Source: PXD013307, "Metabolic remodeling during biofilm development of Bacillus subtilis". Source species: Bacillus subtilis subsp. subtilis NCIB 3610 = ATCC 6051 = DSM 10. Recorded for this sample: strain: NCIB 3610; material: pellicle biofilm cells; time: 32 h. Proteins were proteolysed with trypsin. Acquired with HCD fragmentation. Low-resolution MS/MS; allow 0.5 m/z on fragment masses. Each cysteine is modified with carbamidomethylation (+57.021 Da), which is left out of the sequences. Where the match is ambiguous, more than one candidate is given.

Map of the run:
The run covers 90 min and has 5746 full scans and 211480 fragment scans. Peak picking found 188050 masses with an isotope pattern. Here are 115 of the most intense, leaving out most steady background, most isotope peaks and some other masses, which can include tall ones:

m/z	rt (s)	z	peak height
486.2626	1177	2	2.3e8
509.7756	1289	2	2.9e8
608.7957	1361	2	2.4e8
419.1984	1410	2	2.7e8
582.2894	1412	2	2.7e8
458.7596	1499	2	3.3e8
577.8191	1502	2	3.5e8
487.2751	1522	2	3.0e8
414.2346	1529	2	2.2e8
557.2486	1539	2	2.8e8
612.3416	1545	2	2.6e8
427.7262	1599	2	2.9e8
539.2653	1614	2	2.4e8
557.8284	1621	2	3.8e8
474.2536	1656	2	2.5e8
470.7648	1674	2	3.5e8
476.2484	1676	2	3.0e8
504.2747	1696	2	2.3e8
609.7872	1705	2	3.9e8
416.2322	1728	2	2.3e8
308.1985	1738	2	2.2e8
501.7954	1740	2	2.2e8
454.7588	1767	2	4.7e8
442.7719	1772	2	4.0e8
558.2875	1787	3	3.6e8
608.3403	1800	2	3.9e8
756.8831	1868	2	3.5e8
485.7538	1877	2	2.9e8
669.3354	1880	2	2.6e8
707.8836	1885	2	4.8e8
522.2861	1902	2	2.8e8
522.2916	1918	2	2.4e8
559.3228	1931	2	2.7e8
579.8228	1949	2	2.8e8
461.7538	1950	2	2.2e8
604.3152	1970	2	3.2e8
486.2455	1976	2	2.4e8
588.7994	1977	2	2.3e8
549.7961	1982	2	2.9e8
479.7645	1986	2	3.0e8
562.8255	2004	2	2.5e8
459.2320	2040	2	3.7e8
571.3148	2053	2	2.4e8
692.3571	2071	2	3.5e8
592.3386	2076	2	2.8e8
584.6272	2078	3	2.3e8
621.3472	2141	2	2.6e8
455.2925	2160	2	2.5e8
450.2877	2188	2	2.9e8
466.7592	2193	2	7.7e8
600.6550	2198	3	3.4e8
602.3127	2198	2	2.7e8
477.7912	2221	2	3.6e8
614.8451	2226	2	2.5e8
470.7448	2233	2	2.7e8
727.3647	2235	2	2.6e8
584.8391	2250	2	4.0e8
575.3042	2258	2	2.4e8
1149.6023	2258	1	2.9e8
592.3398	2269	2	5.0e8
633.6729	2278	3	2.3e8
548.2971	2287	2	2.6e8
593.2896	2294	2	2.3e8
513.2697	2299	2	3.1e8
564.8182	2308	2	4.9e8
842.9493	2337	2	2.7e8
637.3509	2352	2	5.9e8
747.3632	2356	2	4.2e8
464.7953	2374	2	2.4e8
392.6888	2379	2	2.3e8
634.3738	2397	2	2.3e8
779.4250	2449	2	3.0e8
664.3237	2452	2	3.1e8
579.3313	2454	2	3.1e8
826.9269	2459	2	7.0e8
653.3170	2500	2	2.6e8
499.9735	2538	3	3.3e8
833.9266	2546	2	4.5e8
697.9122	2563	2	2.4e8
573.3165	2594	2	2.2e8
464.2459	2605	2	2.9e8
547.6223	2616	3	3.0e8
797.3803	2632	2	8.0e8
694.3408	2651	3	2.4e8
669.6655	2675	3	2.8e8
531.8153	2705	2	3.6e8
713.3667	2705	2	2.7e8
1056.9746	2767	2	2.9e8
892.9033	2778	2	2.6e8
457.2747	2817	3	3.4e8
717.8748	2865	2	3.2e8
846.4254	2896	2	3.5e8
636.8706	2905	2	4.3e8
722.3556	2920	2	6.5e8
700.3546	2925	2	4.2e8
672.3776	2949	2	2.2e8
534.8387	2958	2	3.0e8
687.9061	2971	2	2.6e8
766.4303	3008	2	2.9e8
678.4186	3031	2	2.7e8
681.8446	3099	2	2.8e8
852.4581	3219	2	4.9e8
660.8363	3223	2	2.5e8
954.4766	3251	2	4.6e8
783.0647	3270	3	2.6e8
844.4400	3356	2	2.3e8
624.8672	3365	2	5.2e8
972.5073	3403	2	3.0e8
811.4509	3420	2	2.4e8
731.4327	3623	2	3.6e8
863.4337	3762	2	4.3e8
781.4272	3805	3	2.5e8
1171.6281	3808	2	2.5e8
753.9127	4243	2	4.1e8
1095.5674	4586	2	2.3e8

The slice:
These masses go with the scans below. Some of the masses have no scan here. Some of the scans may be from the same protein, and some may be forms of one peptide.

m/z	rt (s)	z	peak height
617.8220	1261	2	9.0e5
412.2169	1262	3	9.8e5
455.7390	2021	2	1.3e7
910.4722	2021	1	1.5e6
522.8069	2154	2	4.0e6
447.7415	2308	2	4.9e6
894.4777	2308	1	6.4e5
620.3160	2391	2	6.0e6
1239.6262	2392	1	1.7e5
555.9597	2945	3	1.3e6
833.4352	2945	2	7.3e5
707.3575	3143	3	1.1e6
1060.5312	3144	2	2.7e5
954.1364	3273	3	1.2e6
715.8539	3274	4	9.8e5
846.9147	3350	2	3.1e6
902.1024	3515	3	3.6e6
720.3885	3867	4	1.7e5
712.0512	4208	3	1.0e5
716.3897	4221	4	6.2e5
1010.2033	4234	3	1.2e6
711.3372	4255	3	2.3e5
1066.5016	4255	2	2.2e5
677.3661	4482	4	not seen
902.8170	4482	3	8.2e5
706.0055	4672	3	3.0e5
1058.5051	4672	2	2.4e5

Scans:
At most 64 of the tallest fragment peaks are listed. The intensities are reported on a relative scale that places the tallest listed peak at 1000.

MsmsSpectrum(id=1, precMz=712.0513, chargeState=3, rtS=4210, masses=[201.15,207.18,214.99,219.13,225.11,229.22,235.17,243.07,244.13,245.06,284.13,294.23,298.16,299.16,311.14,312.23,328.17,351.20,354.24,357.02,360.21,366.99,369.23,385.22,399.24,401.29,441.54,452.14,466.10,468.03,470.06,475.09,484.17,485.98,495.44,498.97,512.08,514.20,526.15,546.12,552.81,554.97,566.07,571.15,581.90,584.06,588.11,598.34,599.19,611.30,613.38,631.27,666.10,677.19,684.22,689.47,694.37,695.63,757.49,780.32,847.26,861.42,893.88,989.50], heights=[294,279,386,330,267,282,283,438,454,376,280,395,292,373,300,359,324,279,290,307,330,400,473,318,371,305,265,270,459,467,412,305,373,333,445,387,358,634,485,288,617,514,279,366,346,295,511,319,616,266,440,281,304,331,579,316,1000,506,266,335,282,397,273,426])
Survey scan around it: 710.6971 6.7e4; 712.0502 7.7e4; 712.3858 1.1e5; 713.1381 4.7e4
Peptide: VGNIM[Oxidation]GAALFLALASTIDQGR
Certainty: probable
Protein: Polyketide biosynthesis 3-hydroxy-3-methylglutaryl-ACP synthase PksG (pksG, P40830)
Peak identities: a3 243.07; y3 360.21; y4 475.09; a7 631.27; y6 689.47; y8 847.26; y19^2 989.50

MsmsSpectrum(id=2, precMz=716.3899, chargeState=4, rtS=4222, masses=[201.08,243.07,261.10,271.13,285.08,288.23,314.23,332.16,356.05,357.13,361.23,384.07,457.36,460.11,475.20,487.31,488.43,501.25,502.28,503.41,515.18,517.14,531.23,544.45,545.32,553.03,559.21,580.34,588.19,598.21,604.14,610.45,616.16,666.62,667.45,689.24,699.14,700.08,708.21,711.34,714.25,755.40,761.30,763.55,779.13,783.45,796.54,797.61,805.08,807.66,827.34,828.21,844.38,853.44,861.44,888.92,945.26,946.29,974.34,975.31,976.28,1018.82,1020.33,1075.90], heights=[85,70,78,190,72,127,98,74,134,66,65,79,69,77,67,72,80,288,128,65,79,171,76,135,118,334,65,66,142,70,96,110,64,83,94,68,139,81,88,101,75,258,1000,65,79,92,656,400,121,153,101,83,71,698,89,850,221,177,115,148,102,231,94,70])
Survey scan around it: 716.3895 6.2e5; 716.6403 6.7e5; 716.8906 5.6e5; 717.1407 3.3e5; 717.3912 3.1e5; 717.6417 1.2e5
Peptide: VGNIMGAALFLALASTIDQGRFDTPKR
Certainty: secure
Protein: Polyketide biosynthesis 3-hydroxy-3-methylglutaryl-ACP synthase PksG (pksG, P40830)
Peak identities: a3 243.07; b3 271.13; y2-18 285.08; b4 384.07; y4 501.25; y4 iso1 502.28; b5 515.18; y9^2 553.03; y5-18 598.21; y10^2 610.45; y5 616.16; b8 714.25; y13^2 761.30; y6 763.55; y22^3 783.45; y14^2 796.54; b9 827.34; y15^2 853.44; y16^2 888.92; y17^2 945.26; b10 974.34; y18^2 1018.82

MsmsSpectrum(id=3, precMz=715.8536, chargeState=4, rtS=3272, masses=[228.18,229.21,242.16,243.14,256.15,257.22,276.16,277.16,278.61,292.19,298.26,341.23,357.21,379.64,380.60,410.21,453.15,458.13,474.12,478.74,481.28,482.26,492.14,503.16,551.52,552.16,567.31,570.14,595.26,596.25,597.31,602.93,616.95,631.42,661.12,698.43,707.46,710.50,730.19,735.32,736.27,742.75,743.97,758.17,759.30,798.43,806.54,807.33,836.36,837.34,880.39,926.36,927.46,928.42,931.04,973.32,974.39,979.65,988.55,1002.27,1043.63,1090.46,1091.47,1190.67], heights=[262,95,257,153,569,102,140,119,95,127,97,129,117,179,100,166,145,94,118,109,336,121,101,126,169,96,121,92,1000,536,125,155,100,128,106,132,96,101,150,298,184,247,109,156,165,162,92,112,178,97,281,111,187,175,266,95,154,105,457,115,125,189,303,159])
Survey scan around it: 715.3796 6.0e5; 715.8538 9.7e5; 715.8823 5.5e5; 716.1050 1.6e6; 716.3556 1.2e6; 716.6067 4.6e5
Peptide: RVPGANYQDTFQYLAYHTPFGGMVK
Certainty: secure
Protein: Polyketide biosynthesis 3-hydroxy-3-methylglutaryl-ACP synthase PksG (pksG, P40830)
Peak identities: a2 or y2-18 228.18; b2 256.15; b6^2 298.26; b7^2 379.64; b4 410.21; b5 481.28; b5 iso1 482.26; a6 567.31; b6 595.26; y12^2 661.12; y7 735.32; y7 iso1 736.27; y14^2 806.54; y8 836.36; y8 iso1 837.34; y15^2 880.39; y9 or a9 973.32; y20^2 1190.67

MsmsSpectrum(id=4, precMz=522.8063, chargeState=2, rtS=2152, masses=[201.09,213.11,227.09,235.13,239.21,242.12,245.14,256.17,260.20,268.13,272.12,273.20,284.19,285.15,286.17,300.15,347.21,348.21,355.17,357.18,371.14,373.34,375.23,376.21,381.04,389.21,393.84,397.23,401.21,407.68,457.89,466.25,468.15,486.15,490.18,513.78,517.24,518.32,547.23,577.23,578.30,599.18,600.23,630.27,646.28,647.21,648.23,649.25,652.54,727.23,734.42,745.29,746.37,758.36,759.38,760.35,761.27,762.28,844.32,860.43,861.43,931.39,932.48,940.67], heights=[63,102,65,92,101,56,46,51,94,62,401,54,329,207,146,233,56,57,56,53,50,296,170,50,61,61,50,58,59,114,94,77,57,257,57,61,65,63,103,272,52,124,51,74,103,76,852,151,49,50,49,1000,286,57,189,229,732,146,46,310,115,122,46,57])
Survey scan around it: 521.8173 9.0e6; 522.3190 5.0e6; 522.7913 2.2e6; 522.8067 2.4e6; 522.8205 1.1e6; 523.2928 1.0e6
Peptide: ALVIASDISR
Certainty: secure
Protein: Polyketide biosynthesis 3-hydroxy-3-methylglutaryl-ACP synthase PksG (pksG, P40830)
Peak identities: y2-17 245.14; a3 256.17; b3 284.19; y3-18 357.18; y3 375.23; y3 iso1 376.21; b4 397.23; b5 468.15; y4 490.18; precursor-18^2 513.78; y5 577.23; y5 iso1 578.30; y6-18 630.27; y6 648.23; y6 iso1 649.25; y7 761.27; y7 iso1 762.28; y8 860.43; y8 iso1 861.43

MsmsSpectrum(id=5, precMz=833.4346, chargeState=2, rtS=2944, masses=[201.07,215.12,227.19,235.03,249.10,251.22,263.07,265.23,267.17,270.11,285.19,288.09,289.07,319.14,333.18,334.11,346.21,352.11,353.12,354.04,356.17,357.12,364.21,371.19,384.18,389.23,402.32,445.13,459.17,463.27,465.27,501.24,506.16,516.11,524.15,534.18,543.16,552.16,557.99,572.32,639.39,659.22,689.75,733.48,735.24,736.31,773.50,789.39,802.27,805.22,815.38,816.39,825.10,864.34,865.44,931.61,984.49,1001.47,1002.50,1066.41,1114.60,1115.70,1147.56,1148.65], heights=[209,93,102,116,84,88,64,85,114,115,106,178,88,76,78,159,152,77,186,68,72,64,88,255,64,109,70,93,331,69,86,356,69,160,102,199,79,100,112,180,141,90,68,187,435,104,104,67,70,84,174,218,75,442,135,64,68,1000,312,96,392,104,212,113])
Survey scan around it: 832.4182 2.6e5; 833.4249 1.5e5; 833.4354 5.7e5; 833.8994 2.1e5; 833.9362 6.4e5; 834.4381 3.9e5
Peptide: SLSTYIHEYLGLNR
Certainty: secure
Protein: Polyketide biosynthesis 3-hydroxy-3-methylglutaryl-ACP synthase PksG (pksG, P40830)
Peak identities: b2 201.07; b3-18 270.11; b3 288.09; y2 289.07; b4-18 371.19; y3-18 384.18; b4 389.23; y3 402.32; y4 459.17; y8^2 501.24; a5 524.15; b5-18 534.18; b5 552.16; y9^2 557.99; y5 572.32; y10^2 639.39; y12^2 733.48; y6 735.24; y6 iso1 736.31; b7 802.27; y7 864.34; y7 iso1 865.44; y8-17 984.49; y8 1001.47; y8 iso1 1002.50; y9 1114.60; y9 iso1 1115.70

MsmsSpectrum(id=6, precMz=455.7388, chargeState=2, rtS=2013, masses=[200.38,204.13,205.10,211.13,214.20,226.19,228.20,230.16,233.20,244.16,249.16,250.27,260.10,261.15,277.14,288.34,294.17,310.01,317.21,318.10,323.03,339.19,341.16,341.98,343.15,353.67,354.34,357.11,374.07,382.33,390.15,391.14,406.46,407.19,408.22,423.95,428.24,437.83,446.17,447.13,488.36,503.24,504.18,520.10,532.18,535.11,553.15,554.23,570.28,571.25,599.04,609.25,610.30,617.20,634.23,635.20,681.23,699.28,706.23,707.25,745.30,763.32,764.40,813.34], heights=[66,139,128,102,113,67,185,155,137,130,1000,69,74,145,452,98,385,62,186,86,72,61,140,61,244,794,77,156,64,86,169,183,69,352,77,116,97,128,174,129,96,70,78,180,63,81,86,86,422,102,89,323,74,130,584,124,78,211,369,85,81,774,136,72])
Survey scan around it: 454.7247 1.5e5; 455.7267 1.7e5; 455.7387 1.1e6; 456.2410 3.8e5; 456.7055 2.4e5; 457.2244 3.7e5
Peptide: FENLLM[Oxidation]K
Certainty: secure
Protein: Polyketide biosynthesis 3-hydroxy-3-methylglutaryl-ACP synthase PksG (pksG, P40830)
Peak identities: a2 249.16; b2 277.14; y2 294.17; b3-17 374.07; y6^2 382.33; y3-17 390.15; b3 391.14; y3 407.19; y3 iso1 408.22; y4-17 503.24; b4 504.18; y4 520.10; b5 617.20; y5 634.23; y5 iso1 635.20; y6 763.32

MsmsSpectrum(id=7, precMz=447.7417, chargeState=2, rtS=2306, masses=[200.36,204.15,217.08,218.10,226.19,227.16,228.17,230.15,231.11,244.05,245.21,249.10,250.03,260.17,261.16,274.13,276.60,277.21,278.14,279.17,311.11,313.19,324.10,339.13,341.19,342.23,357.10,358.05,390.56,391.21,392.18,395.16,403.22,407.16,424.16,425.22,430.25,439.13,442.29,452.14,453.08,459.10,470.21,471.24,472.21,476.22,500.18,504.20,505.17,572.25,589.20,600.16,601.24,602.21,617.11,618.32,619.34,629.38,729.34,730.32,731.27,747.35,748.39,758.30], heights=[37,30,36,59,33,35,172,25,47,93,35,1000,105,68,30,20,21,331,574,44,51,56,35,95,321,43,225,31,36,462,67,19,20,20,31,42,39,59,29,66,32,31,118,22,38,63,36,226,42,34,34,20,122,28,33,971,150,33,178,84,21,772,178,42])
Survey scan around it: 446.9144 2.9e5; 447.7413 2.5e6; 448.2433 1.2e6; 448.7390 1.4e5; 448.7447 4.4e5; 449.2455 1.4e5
Against scan 6, the neutral mass is about 15.99 Da lighter. Recurring here: that scan's b2. Shifted by that mass: scan 6's y2 to 278.14, y3 to 391.21, y5 to 618.32, y6 to 747.35.
Peptide: FENLLMK
Certainty: secure
Protein: Polyketide biosynthesis 3-hydroxy-3-methylglutaryl-ACP synthase PksG (pksG, P40830)
Peak identities: a2 249.10; b2 277.21; y2 278.14; y3 391.21; y3 iso1 392.18; b4 or y4 504.20; y5-17 601.24; y5-17 iso1 602.21; y5 618.32; y5 iso1 619.34; y6-18 729.34; y6 747.35; b6 748.39

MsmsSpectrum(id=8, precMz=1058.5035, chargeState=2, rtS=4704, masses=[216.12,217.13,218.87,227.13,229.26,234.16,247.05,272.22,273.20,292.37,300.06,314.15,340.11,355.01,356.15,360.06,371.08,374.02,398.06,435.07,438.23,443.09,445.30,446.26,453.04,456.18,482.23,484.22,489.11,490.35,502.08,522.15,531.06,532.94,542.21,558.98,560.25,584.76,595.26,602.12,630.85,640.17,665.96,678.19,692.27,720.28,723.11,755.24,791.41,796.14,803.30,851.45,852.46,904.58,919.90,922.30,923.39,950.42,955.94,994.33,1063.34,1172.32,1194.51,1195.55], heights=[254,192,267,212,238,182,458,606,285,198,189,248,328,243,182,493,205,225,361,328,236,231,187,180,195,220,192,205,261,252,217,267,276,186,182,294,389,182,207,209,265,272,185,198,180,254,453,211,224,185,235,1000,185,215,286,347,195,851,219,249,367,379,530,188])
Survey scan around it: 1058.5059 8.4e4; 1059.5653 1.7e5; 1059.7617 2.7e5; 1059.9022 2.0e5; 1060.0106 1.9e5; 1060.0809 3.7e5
Peptide: DMLEAYQAMLVMTELAMR
Certainty: secure
Protein: D-aminopeptidase (dppA, P26902)
Peak identities: b2 247.05; b3 360.06; b4 489.11; b5-18 542.21; b5 560.25; y6 720.28; b6 723.11; y7 851.45; y7 iso1 852.46; b8 922.30; b8 iso1 923.39; y8 950.42; y9 1063.34; y10 1194.51; y10 iso1 1195.55

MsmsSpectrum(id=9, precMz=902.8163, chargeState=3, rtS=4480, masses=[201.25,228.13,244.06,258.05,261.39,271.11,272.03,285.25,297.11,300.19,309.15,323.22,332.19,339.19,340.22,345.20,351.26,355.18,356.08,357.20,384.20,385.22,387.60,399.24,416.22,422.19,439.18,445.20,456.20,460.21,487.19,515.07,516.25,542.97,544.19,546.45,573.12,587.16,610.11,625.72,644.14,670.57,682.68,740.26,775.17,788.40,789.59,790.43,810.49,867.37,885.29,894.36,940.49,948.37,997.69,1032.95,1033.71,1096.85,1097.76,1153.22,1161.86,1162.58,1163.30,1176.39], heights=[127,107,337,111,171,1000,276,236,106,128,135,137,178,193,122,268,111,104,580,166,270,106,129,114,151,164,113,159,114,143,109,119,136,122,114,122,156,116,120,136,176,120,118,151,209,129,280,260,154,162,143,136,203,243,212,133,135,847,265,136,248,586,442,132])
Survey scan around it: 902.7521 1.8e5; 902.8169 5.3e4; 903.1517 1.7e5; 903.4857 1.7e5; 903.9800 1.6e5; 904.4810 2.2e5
Compared with scan 2, the neutral mass is about 156.10 Da lighter. The peaks in common include scan 2's b3 and b4. Moved by the same mass, divided by the ion's charge: that scan's y4 to 345.20 (y3 here), y5 to 460.21 (y4 here), y18^2 to 940.49 (y17^2 here).
Peptide: VGNIMGAALFLALASTIDQGRFDTPK
Certainty: secure
Protein: Polyketide biosynthesis 3-hydroxy-3-methylglutaryl-ACP synthase PksG (pksG, P40830)
Peak identities: y2 244.06; b3 271.11; y3 345.20; b4 384.20; y4 460.21; y14^2 or y22^3 775.17; y15^2 or b9-17 810.49; y17^2 940.49; y8 948.37; y21^2 1096.85; y22^2 1162.58

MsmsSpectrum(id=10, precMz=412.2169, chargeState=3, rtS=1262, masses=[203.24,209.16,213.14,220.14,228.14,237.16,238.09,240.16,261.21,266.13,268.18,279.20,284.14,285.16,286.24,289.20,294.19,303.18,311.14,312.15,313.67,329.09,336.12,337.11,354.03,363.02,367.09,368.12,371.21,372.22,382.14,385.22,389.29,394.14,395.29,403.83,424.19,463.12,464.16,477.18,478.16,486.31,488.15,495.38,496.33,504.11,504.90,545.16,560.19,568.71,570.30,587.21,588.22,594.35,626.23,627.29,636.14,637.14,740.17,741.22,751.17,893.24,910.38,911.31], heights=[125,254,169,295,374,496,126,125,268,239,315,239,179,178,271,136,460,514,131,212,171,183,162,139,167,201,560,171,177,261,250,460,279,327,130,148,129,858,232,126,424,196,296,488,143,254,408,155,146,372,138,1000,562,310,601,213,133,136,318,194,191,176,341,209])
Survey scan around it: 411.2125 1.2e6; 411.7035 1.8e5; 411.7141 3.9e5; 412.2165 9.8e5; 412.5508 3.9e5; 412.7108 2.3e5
Peptide: VKPGLNYCQR
Certainty: secure
Protein: Polyketide biosynthesis 3-hydroxy-3-methylglutaryl-ACP synthase PksG (pksG, P40830)
Peak identities: b2 228.14; y2 303.18; y4^2 313.67; b4 382.14; y3 463.12; y3 iso1 464.16; b5 495.38; b5 iso1 496.33; y8^2 504.11; y9^2 568.71; y4 626.23; y4 iso1 627.29; y5 740.17; y5 iso1 741.22; y7 910.38; y7 iso1 911.31

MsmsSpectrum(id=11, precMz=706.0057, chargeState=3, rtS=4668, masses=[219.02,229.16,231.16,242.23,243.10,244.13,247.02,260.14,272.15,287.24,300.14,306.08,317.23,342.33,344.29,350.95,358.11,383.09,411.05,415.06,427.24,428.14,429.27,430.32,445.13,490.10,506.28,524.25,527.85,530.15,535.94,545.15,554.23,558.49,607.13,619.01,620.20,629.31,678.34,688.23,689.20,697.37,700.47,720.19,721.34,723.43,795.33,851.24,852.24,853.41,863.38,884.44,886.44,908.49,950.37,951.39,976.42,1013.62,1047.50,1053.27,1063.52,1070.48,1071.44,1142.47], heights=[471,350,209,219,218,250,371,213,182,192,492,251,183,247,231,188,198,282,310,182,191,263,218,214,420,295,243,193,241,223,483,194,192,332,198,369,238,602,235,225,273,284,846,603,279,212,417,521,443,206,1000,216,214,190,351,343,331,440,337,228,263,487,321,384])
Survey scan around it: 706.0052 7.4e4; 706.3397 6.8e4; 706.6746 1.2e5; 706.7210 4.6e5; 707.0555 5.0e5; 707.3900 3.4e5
The same neutral mass as scan 8, in a different charge state. The peaks in common include scan 8's b2, y6, y8 and y9.
Peptide: DMLEAYQAMLVMTELAMR
Certainty: secure
Protein: D-aminopeptidase (dppA, P26902)
Peak identities: a2 219.02; b2 247.02; y2 306.08; y4 490.10; y12-18^2 688.23; y12^2 697.37; y6 720.19; y6 iso1 721.34; y7 or b7 851.24; y8 950.37; b9 1053.27; y9 1063.52

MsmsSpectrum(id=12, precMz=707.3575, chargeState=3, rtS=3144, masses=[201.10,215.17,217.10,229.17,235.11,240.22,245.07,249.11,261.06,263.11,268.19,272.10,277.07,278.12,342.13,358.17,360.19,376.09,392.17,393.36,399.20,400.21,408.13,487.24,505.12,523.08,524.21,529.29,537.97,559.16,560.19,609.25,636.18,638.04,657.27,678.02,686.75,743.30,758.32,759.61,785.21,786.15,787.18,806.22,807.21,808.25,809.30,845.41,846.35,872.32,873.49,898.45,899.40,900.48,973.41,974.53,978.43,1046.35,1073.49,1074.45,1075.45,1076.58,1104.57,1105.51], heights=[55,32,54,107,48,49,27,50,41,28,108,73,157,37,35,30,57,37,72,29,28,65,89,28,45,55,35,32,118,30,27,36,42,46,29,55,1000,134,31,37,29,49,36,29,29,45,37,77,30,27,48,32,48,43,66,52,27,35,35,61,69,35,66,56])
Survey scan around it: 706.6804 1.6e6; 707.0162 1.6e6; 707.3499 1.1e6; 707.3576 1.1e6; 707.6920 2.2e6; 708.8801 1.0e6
Peptide: LDFEMIPGIMQSTQEKPR
Certainty: secure
Protein: Polyketide biosynthesis 3-hydroxy-3-methylglutaryl-ACP synthase PksG (pksG, P40830)
Peak identities: b2 229.17; y2 272.10; b3-18 358.17; b3 376.09; y3 400.21; b4 505.12; y4 529.29; y10^2 609.25; b5 636.18; y5 657.27; y12^2 686.75; y13^2 743.30; y6 758.32; y7 845.41; y9 1104.57; y9 iso1 1105.51

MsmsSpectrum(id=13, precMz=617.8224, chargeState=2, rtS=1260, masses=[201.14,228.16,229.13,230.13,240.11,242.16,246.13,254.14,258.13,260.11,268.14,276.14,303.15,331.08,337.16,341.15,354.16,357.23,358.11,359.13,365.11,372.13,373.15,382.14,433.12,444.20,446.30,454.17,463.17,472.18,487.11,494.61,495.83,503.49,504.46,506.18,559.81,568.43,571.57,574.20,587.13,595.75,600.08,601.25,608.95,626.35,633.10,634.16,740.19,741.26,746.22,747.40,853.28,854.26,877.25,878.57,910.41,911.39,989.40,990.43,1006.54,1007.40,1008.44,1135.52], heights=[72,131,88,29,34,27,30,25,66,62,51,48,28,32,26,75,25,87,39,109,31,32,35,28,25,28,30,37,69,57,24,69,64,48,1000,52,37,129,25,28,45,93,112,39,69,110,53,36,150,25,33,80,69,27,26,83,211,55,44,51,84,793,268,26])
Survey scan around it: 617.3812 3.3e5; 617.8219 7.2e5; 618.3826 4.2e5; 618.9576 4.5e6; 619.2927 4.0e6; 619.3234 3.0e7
Same neutral mass as scan 10, in a different charge state and at about the same time. The peaks in common include scan 10's b4, y2, y3, y4, y5, y7, y8^2 and y9^2.
Peptide: VKPGLNYCQR
Certainty: secure
Protein: Polyketide biosynthesis 3-hydroxy-3-methylglutaryl-ACP synthase PksG (pksG, P40830)
Peak identities: b2 228.16; y2 303.15; a4 354.16; b4-17 365.11; b4 382.14; y3 463.17; y8^2 504.46; y9^2 568.43; y4 626.35; y5 740.19; y5 iso1 741.26; y6 853.28; y6 iso1 854.26; y7 910.41; y7 iso1 911.39; y8-17 990.43; y8 1007.40; y8 iso1 1008.44; y9 1135.52

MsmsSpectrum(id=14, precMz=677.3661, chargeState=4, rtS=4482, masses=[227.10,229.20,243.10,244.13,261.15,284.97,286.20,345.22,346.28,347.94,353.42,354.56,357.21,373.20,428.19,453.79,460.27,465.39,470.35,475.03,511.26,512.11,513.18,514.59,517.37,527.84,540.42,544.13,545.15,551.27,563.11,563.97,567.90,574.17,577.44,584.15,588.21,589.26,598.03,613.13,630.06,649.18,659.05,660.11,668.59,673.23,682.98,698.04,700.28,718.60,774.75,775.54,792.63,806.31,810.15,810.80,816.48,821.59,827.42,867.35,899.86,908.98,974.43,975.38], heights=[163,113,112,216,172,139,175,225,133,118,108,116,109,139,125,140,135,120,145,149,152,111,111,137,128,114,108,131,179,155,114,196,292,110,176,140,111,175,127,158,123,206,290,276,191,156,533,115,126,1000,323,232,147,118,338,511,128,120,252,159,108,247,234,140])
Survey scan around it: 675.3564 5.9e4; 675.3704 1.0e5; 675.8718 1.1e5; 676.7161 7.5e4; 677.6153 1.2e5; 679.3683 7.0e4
The same neutral mass as scan 9, in a different charge state and at about the same time. Shared peaks include scan 9's y2, y3 and y4.
Peptide: VGNIMGAALFLALASTIDQGRFDTPK
Certainty: probable
Protein: Polyketide biosynthesis 3-hydroxy-3-methylglutaryl-ACP synthase PksG (pksG, P40830)
Peak identities: a3 243.10; y2 244.13; y3 345.22; y4 460.27; y12^2 or y19-18^3 682.98; y13^2 718.60; y14^2 774.75; y15^2 810.80; b9 827.42; b10 974.43; b10 iso1 975.38

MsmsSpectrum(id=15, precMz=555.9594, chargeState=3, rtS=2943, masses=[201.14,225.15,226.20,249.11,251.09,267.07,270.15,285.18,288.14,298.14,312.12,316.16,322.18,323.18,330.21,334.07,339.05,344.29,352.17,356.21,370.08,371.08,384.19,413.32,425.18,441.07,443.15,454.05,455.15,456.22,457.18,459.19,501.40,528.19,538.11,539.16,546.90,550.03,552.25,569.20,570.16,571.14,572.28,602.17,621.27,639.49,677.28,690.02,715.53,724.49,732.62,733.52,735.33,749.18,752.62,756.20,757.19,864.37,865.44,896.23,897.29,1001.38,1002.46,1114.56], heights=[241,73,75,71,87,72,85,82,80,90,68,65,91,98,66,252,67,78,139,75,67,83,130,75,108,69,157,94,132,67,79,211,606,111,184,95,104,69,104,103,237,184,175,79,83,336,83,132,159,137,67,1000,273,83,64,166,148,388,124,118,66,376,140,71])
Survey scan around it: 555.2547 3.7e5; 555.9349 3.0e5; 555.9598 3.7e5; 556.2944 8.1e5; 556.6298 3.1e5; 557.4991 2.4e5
The same neutral mass as scan 5, at another charge and at about the same time. Shared peaks include scan 5's y5, y6, y7, y8, y8^2, y9, y10^2 and y12^2.
Peptide: SLSTYIHEYLGLNR
Certainty: secure
Protein: Polyketide biosynthesis 3-hydroxy-3-methylglutaryl-ACP synthase PksG (pksG, P40830)
Peak identities: b2 201.14; b3-18 270.15; b3 288.14; b4-18 371.08; y3-18 384.19; b8-18^2 457.18; y4 459.19; y8^2 501.40; precursor-18^3 550.03; b5 552.25; y5 572.28; y10^2 639.49; y11^2 690.02; y12-18^2 724.49; y12^2 733.52; y6 735.33; y7 864.37; y7 iso1 865.44; y8 1001.38; y8 iso1 1002.46; y9 1114.56

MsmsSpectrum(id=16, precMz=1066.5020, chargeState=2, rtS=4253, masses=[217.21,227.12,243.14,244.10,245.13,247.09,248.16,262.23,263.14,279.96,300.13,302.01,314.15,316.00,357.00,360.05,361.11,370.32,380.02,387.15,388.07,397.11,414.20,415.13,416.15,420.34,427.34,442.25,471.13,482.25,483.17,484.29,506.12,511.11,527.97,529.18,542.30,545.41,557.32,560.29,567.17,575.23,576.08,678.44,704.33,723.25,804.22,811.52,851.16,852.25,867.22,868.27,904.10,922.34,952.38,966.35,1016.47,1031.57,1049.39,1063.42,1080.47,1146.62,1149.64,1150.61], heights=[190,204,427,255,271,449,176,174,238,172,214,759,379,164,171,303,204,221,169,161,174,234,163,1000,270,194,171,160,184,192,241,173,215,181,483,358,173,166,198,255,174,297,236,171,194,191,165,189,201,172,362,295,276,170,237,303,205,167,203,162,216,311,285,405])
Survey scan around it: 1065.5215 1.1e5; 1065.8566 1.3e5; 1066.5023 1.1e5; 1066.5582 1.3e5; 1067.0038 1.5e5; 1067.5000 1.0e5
Relative to scan 11, the neutral mass is about 15.99 Da heavier. Recurring here: that scan's b2. Moved by the same mass: that scan's y4 to 506.12, y8 to 966.35.
Peptide: DMLEAYQAMLVMTELAM[Oxidation]R
Certainty: probable
Runners-up: DMLEAYQAMLVM[Oxidation]TELAMR, outside chance
Too few site-determining ions to place the modification firmly.
Protein: D-aminopeptidase (dppA, P26902)
Peak identities for the leading candidate: b2 247.09; b3 360.05; b4-18 471.13; y4 506.12; b5 560.29; b6 723.25; b7 851.16; y7 867.22; b8 922.34; y8 966.35

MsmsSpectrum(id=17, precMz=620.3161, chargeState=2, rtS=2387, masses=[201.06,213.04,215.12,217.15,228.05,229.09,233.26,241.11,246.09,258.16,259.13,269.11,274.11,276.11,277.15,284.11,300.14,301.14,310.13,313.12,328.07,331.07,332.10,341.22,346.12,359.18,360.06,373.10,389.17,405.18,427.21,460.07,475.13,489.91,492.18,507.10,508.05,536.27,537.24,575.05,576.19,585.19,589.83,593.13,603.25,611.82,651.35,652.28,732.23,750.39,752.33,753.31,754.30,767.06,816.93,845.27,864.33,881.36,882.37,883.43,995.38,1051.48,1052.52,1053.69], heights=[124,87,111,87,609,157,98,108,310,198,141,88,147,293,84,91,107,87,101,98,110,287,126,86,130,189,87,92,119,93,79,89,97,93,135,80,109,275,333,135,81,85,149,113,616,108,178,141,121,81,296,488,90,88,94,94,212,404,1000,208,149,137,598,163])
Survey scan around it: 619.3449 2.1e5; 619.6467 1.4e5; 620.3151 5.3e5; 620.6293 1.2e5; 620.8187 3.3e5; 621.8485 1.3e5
Peptide: TSGIETDFLTR
Certainty: secure
Protein: Polyketide biosynthesis 3-hydroxy-3-methylglutaryl-ACP synthase PksG (pksG, P40830)
Peak identities: b3-18 228.05; b3 246.09; y2-18 258.16; y2 276.11; a4 331.07; b4-18 341.22; b4 359.18; y3 389.17; y4 536.27; y5 651.35; y6 752.33; y7-17 864.33; y7 881.36; y9 1051.48

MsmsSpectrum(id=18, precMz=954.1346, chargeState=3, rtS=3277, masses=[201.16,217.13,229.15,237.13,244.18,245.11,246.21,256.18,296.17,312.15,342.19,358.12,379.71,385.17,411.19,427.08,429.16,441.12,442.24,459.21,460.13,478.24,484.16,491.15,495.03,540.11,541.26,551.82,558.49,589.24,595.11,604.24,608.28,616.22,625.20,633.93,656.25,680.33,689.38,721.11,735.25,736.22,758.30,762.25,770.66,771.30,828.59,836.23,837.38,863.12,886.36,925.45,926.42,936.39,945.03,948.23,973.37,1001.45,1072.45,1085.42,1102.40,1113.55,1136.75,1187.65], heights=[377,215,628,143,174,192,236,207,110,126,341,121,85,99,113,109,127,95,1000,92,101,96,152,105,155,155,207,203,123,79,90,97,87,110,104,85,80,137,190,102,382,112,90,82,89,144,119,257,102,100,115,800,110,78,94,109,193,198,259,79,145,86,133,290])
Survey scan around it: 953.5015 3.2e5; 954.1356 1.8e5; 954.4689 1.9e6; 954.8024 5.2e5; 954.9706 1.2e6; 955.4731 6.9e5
Same neutral mass as scan 3, at another charge and at about the same time. Recurring here: scan 3's b2, b6, b7^2, y7 and y8.
Peptide: RVPGANYQDTFQYLAYHTPFGGMVK
Certainty: secure
Protein: Polyketide biosynthesis 3-hydroxy-3-methylglutaryl-ACP synthase PksG (pksG, P40830)
Peak identities: y2 or y5^2 246.21; b2 256.18; b7^2 379.71; y12^3 441.12; y5 491.15; b10^2 551.82; b6 595.11; y11^2 604.24; b11^2 625.20; b12-18^2 680.33; b12^2 689.38; y7 735.25; y7 iso1 736.22; b7 758.30; b13^2 770.66; y8 836.23; y8 iso1 837.38; b15^2 or y23-18^3 863.12; b8 886.36; b16-17^2 936.39; precursor-18^3 948.23; y9 973.37; b9 1001.45; b10-17 1085.42; b10 1102.40

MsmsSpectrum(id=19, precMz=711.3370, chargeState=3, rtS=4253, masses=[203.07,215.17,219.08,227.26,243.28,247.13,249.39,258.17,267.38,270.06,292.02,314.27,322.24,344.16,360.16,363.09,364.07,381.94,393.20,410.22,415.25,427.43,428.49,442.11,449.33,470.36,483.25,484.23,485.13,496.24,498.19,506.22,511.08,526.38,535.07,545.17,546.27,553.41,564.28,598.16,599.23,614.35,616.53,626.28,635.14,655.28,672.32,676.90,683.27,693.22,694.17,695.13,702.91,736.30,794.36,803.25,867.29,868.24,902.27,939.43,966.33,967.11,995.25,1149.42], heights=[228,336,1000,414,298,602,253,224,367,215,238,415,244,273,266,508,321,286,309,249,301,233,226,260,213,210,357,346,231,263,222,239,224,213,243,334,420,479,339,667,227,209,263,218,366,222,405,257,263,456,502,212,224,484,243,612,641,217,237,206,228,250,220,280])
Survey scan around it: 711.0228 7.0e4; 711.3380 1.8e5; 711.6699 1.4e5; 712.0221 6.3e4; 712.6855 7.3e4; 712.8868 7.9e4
Same neutral mass as scan 16, in a different charge state and at about the same time. The peaks in common include scan 16's b2, b3, y4, y7 and y8.
Peptide: DMLEAYQAMLVMTELAM[Oxidation]R
Certainty: secure
Protein: D-aminopeptidase (dppA, P26902)
Peak identities: a2 219.08; b2 247.13; y2 322.24; b3 360.16; y3 393.20; y4 506.22; y5 635.14; y6 736.30; y7 867.29; y7 iso1 868.24; y8 966.33

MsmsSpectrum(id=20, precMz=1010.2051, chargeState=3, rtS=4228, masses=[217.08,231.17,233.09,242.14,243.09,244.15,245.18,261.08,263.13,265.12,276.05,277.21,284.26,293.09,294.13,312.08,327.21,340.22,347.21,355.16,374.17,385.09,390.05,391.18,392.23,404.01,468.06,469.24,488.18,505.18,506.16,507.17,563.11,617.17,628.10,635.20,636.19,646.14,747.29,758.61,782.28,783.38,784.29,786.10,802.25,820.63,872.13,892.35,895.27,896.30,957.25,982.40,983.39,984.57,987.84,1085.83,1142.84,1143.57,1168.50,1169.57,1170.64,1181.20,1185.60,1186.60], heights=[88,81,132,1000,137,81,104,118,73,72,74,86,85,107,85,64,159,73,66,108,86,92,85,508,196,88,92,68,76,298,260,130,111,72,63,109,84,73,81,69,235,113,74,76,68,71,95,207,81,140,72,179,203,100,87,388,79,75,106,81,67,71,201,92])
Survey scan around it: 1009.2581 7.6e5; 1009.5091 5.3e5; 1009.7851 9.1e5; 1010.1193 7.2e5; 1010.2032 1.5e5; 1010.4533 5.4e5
Peptide: AVALPYEDPVTFGVNAAKPIIDALSEAEK
Certainty: probable
Protein: Polyketide biosynthesis 3-hydroxy-3-methylglutaryl-ACP synthase PksG (pksG, P40830)
Peak identities: b3 242.14; y2 276.05; a4 327.21; y3 347.21; b4 355.16; y7^2 374.17; y9^2 488.18; y5 563.11; y7 747.29; y25^3 892.35; y19^2 987.84; y21^2 1085.83; y22^2 1143.57; y11 1185.60; y11 iso1 1186.60

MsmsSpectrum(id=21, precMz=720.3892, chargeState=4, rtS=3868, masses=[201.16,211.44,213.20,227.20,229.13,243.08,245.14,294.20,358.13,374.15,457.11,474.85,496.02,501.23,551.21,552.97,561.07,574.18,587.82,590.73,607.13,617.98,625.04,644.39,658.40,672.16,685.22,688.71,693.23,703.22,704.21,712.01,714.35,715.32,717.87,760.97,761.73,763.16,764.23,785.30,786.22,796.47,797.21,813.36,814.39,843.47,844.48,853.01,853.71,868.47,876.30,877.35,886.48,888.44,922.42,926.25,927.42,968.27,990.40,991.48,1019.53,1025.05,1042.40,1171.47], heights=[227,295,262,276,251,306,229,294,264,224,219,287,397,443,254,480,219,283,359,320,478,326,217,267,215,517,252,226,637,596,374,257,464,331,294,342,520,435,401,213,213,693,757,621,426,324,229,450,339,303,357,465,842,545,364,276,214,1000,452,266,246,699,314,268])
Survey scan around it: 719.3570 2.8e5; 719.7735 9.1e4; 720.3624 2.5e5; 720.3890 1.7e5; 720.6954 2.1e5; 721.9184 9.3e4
Compared with scan 2, the neutral mass is about 16.00 Da heavier. Recurring here: scan 2's y4, y6, y13^2, y14^2, y15^2 and y16^2. Moved by the same mass: scan 2's b9 to 843.47, b10 to 990.40.
Peptide: VGNIM[Oxidation]GAALFLALASTIDQGRFDTPKR
Certainty: probable
Protein: Polyketide biosynthesis 3-hydroxy-3-methylglutaryl-ACP synthase PksG (pksG, P40830)
Peak identities: a3 243.08; y4 501.23; b13^2 644.39; b15-18^2 714.35; y13^2 760.97; y6 763.16; y14^2 796.47; b9 843.47; y15^2 853.01; y16^2 888.44; b10 990.40; b10 iso1 991.48

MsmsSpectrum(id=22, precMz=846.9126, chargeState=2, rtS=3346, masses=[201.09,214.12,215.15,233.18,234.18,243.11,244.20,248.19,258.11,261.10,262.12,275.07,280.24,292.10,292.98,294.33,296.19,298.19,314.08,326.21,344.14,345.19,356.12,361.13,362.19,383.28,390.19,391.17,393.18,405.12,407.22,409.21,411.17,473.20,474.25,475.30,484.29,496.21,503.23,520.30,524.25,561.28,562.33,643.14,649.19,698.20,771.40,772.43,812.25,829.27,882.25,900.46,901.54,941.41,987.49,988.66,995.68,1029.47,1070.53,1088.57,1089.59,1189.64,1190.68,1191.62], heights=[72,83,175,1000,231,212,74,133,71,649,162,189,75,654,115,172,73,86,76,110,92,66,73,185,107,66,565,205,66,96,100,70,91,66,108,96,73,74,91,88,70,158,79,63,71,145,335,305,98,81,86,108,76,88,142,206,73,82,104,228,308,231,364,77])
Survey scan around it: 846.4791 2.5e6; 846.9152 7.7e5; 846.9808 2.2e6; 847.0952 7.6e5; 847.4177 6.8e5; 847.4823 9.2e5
Peptide: YQLSMEEYELLFK
Certainty: secure
Protein: Polyketide biosynthesis 3-hydroxy-3-methylglutaryl-ACP synthase PksG (pksG, P40830)
Peak identities: b2-17 275.07; b2 292.10; y2 294.33; y3-17 390.19; y3-17 iso1 391.17; b3 405.12; y3 407.22; b4-18 474.25; y4-17 503.23; y4 520.30; y5 649.19; y6 812.25; y7 941.41; y8 1070.53

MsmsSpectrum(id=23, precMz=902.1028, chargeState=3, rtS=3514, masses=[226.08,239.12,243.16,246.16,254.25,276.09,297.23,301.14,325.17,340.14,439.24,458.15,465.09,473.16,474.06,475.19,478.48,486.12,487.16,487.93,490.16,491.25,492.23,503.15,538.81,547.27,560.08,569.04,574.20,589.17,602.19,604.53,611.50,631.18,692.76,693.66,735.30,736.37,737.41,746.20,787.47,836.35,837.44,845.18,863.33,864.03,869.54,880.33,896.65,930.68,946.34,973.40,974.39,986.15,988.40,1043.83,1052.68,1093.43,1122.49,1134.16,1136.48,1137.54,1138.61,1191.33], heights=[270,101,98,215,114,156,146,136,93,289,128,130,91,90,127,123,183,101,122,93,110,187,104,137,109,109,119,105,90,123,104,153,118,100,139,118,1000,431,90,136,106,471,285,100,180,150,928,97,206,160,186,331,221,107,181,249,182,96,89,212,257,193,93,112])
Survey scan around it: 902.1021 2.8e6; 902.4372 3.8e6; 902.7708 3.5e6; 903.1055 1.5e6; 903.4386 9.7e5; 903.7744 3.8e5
Relative to scan 18, the neutral mass is about 156.10 Da lighter. Shared peaks include that scan's y5, y7, y8 and y9. Shifted by that mass, divided by the ion's charge: that scan's b6 to 439.24 (b5 here), b7 to 602.19 (b6 here), b10 to 946.34 (b9 here), b13^2 to 692.76 (b12^2 here).
Peptide: VPGANYQDTFQYLAYHTPFGGMVK
Certainty: secure
Protein: Polyketide biosynthesis 3-hydroxy-3-methylglutaryl-ACP synthase PksG (pksG, P40830)
Peak identities: a3 226.08; y2 246.16; b4 325.17; b5 439.24; y5-18 473.16; y9^2 487.16; y5 491.25; a6 574.20; b6 602.19; b12^2 692.76; y7 735.30; y7 iso1 736.37; y8 836.35; y8 iso1 837.44; y23^3 869.54; y15^2 880.33; y16^2 930.68; b9 946.34; y9 973.40; y9 iso1 974.39; y17^2 988.40; b10 1093.43; y10 1136.48; y10 iso1 1137.54

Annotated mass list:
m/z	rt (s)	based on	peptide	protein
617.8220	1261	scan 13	VKPGLNYCQR	pksG
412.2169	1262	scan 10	VKPGLNYCQR	pksG
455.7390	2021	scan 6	FENLLM[Oxidation]K	pksG
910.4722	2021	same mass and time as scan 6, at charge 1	FENLLM[Oxidation]K	pksG
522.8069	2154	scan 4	ALVIASDISR	pksG
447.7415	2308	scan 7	FENLLMK	pksG
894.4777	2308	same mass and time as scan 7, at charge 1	FENLLMK	pksG
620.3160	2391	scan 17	TSGIETDFLTR	pksG
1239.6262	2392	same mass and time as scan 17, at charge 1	TSGIETDFLTR	pksG
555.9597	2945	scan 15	SLSTYIHEYLGLNR	pksG
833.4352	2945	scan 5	SLSTYIHEYLGLNR	pksG
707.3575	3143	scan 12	LDFEMIPGIMQSTQEKPR	pksG
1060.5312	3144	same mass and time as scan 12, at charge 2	LDFEMIPGIMQSTQEKPR	pksG
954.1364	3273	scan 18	RVPGANYQDTFQYLAYHTPFGGMVK	pksG
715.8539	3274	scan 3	RVPGANYQDTFQYLAYHTPFGGMVK	pksG
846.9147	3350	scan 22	YQLSMEEYELLFK	pksG
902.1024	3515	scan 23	VPGANYQDTFQYLAYHTPFGGMVK	pksG
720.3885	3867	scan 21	VGNIM[Oxidation]GAALFLALASTIDQGRFDTPKR	pksG
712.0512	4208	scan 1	VGNIM[Oxidation]GAALFLALASTIDQGR	pksG
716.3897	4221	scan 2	VGNIMGAALFLALASTIDQGRFDTPKR	pksG
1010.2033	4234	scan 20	AVALPYEDPVTFGVNAAKPIIDALSEAEK	pksG
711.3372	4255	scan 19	DMLEAYQAMLVMTELAM[Oxidation]R	dppA
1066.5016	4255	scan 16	DMLEAYQAMLVMTELAM[Oxidation]R (site uncertain)	dppA
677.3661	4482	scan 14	VGNIMGAALFLALASTIDQGRFDTPK	pksG
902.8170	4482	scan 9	VGNIMGAALFLALASTIDQGRFDTPK	pksG
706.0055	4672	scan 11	DMLEAYQAMLVMTELAMR	dppA
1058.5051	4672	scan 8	DMLEAYQAMLVMTELAMR	dppA

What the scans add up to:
- Scans 1, 2, 3, 4, 5, 6, 7, 9, 10, 12, 13, 14, 15, 17, 18, 20, 21, 22 and 23: 13 peptides of Polyketide biosynthesis 3-hydroxy-3-methylglutaryl-ACP synthase PksG (pksG, P40830). These scans cover residues 34-40, 43-71, 90-103, 138-147, 234-258, 273-320, 360-372 and 386-403 of its 420 residues.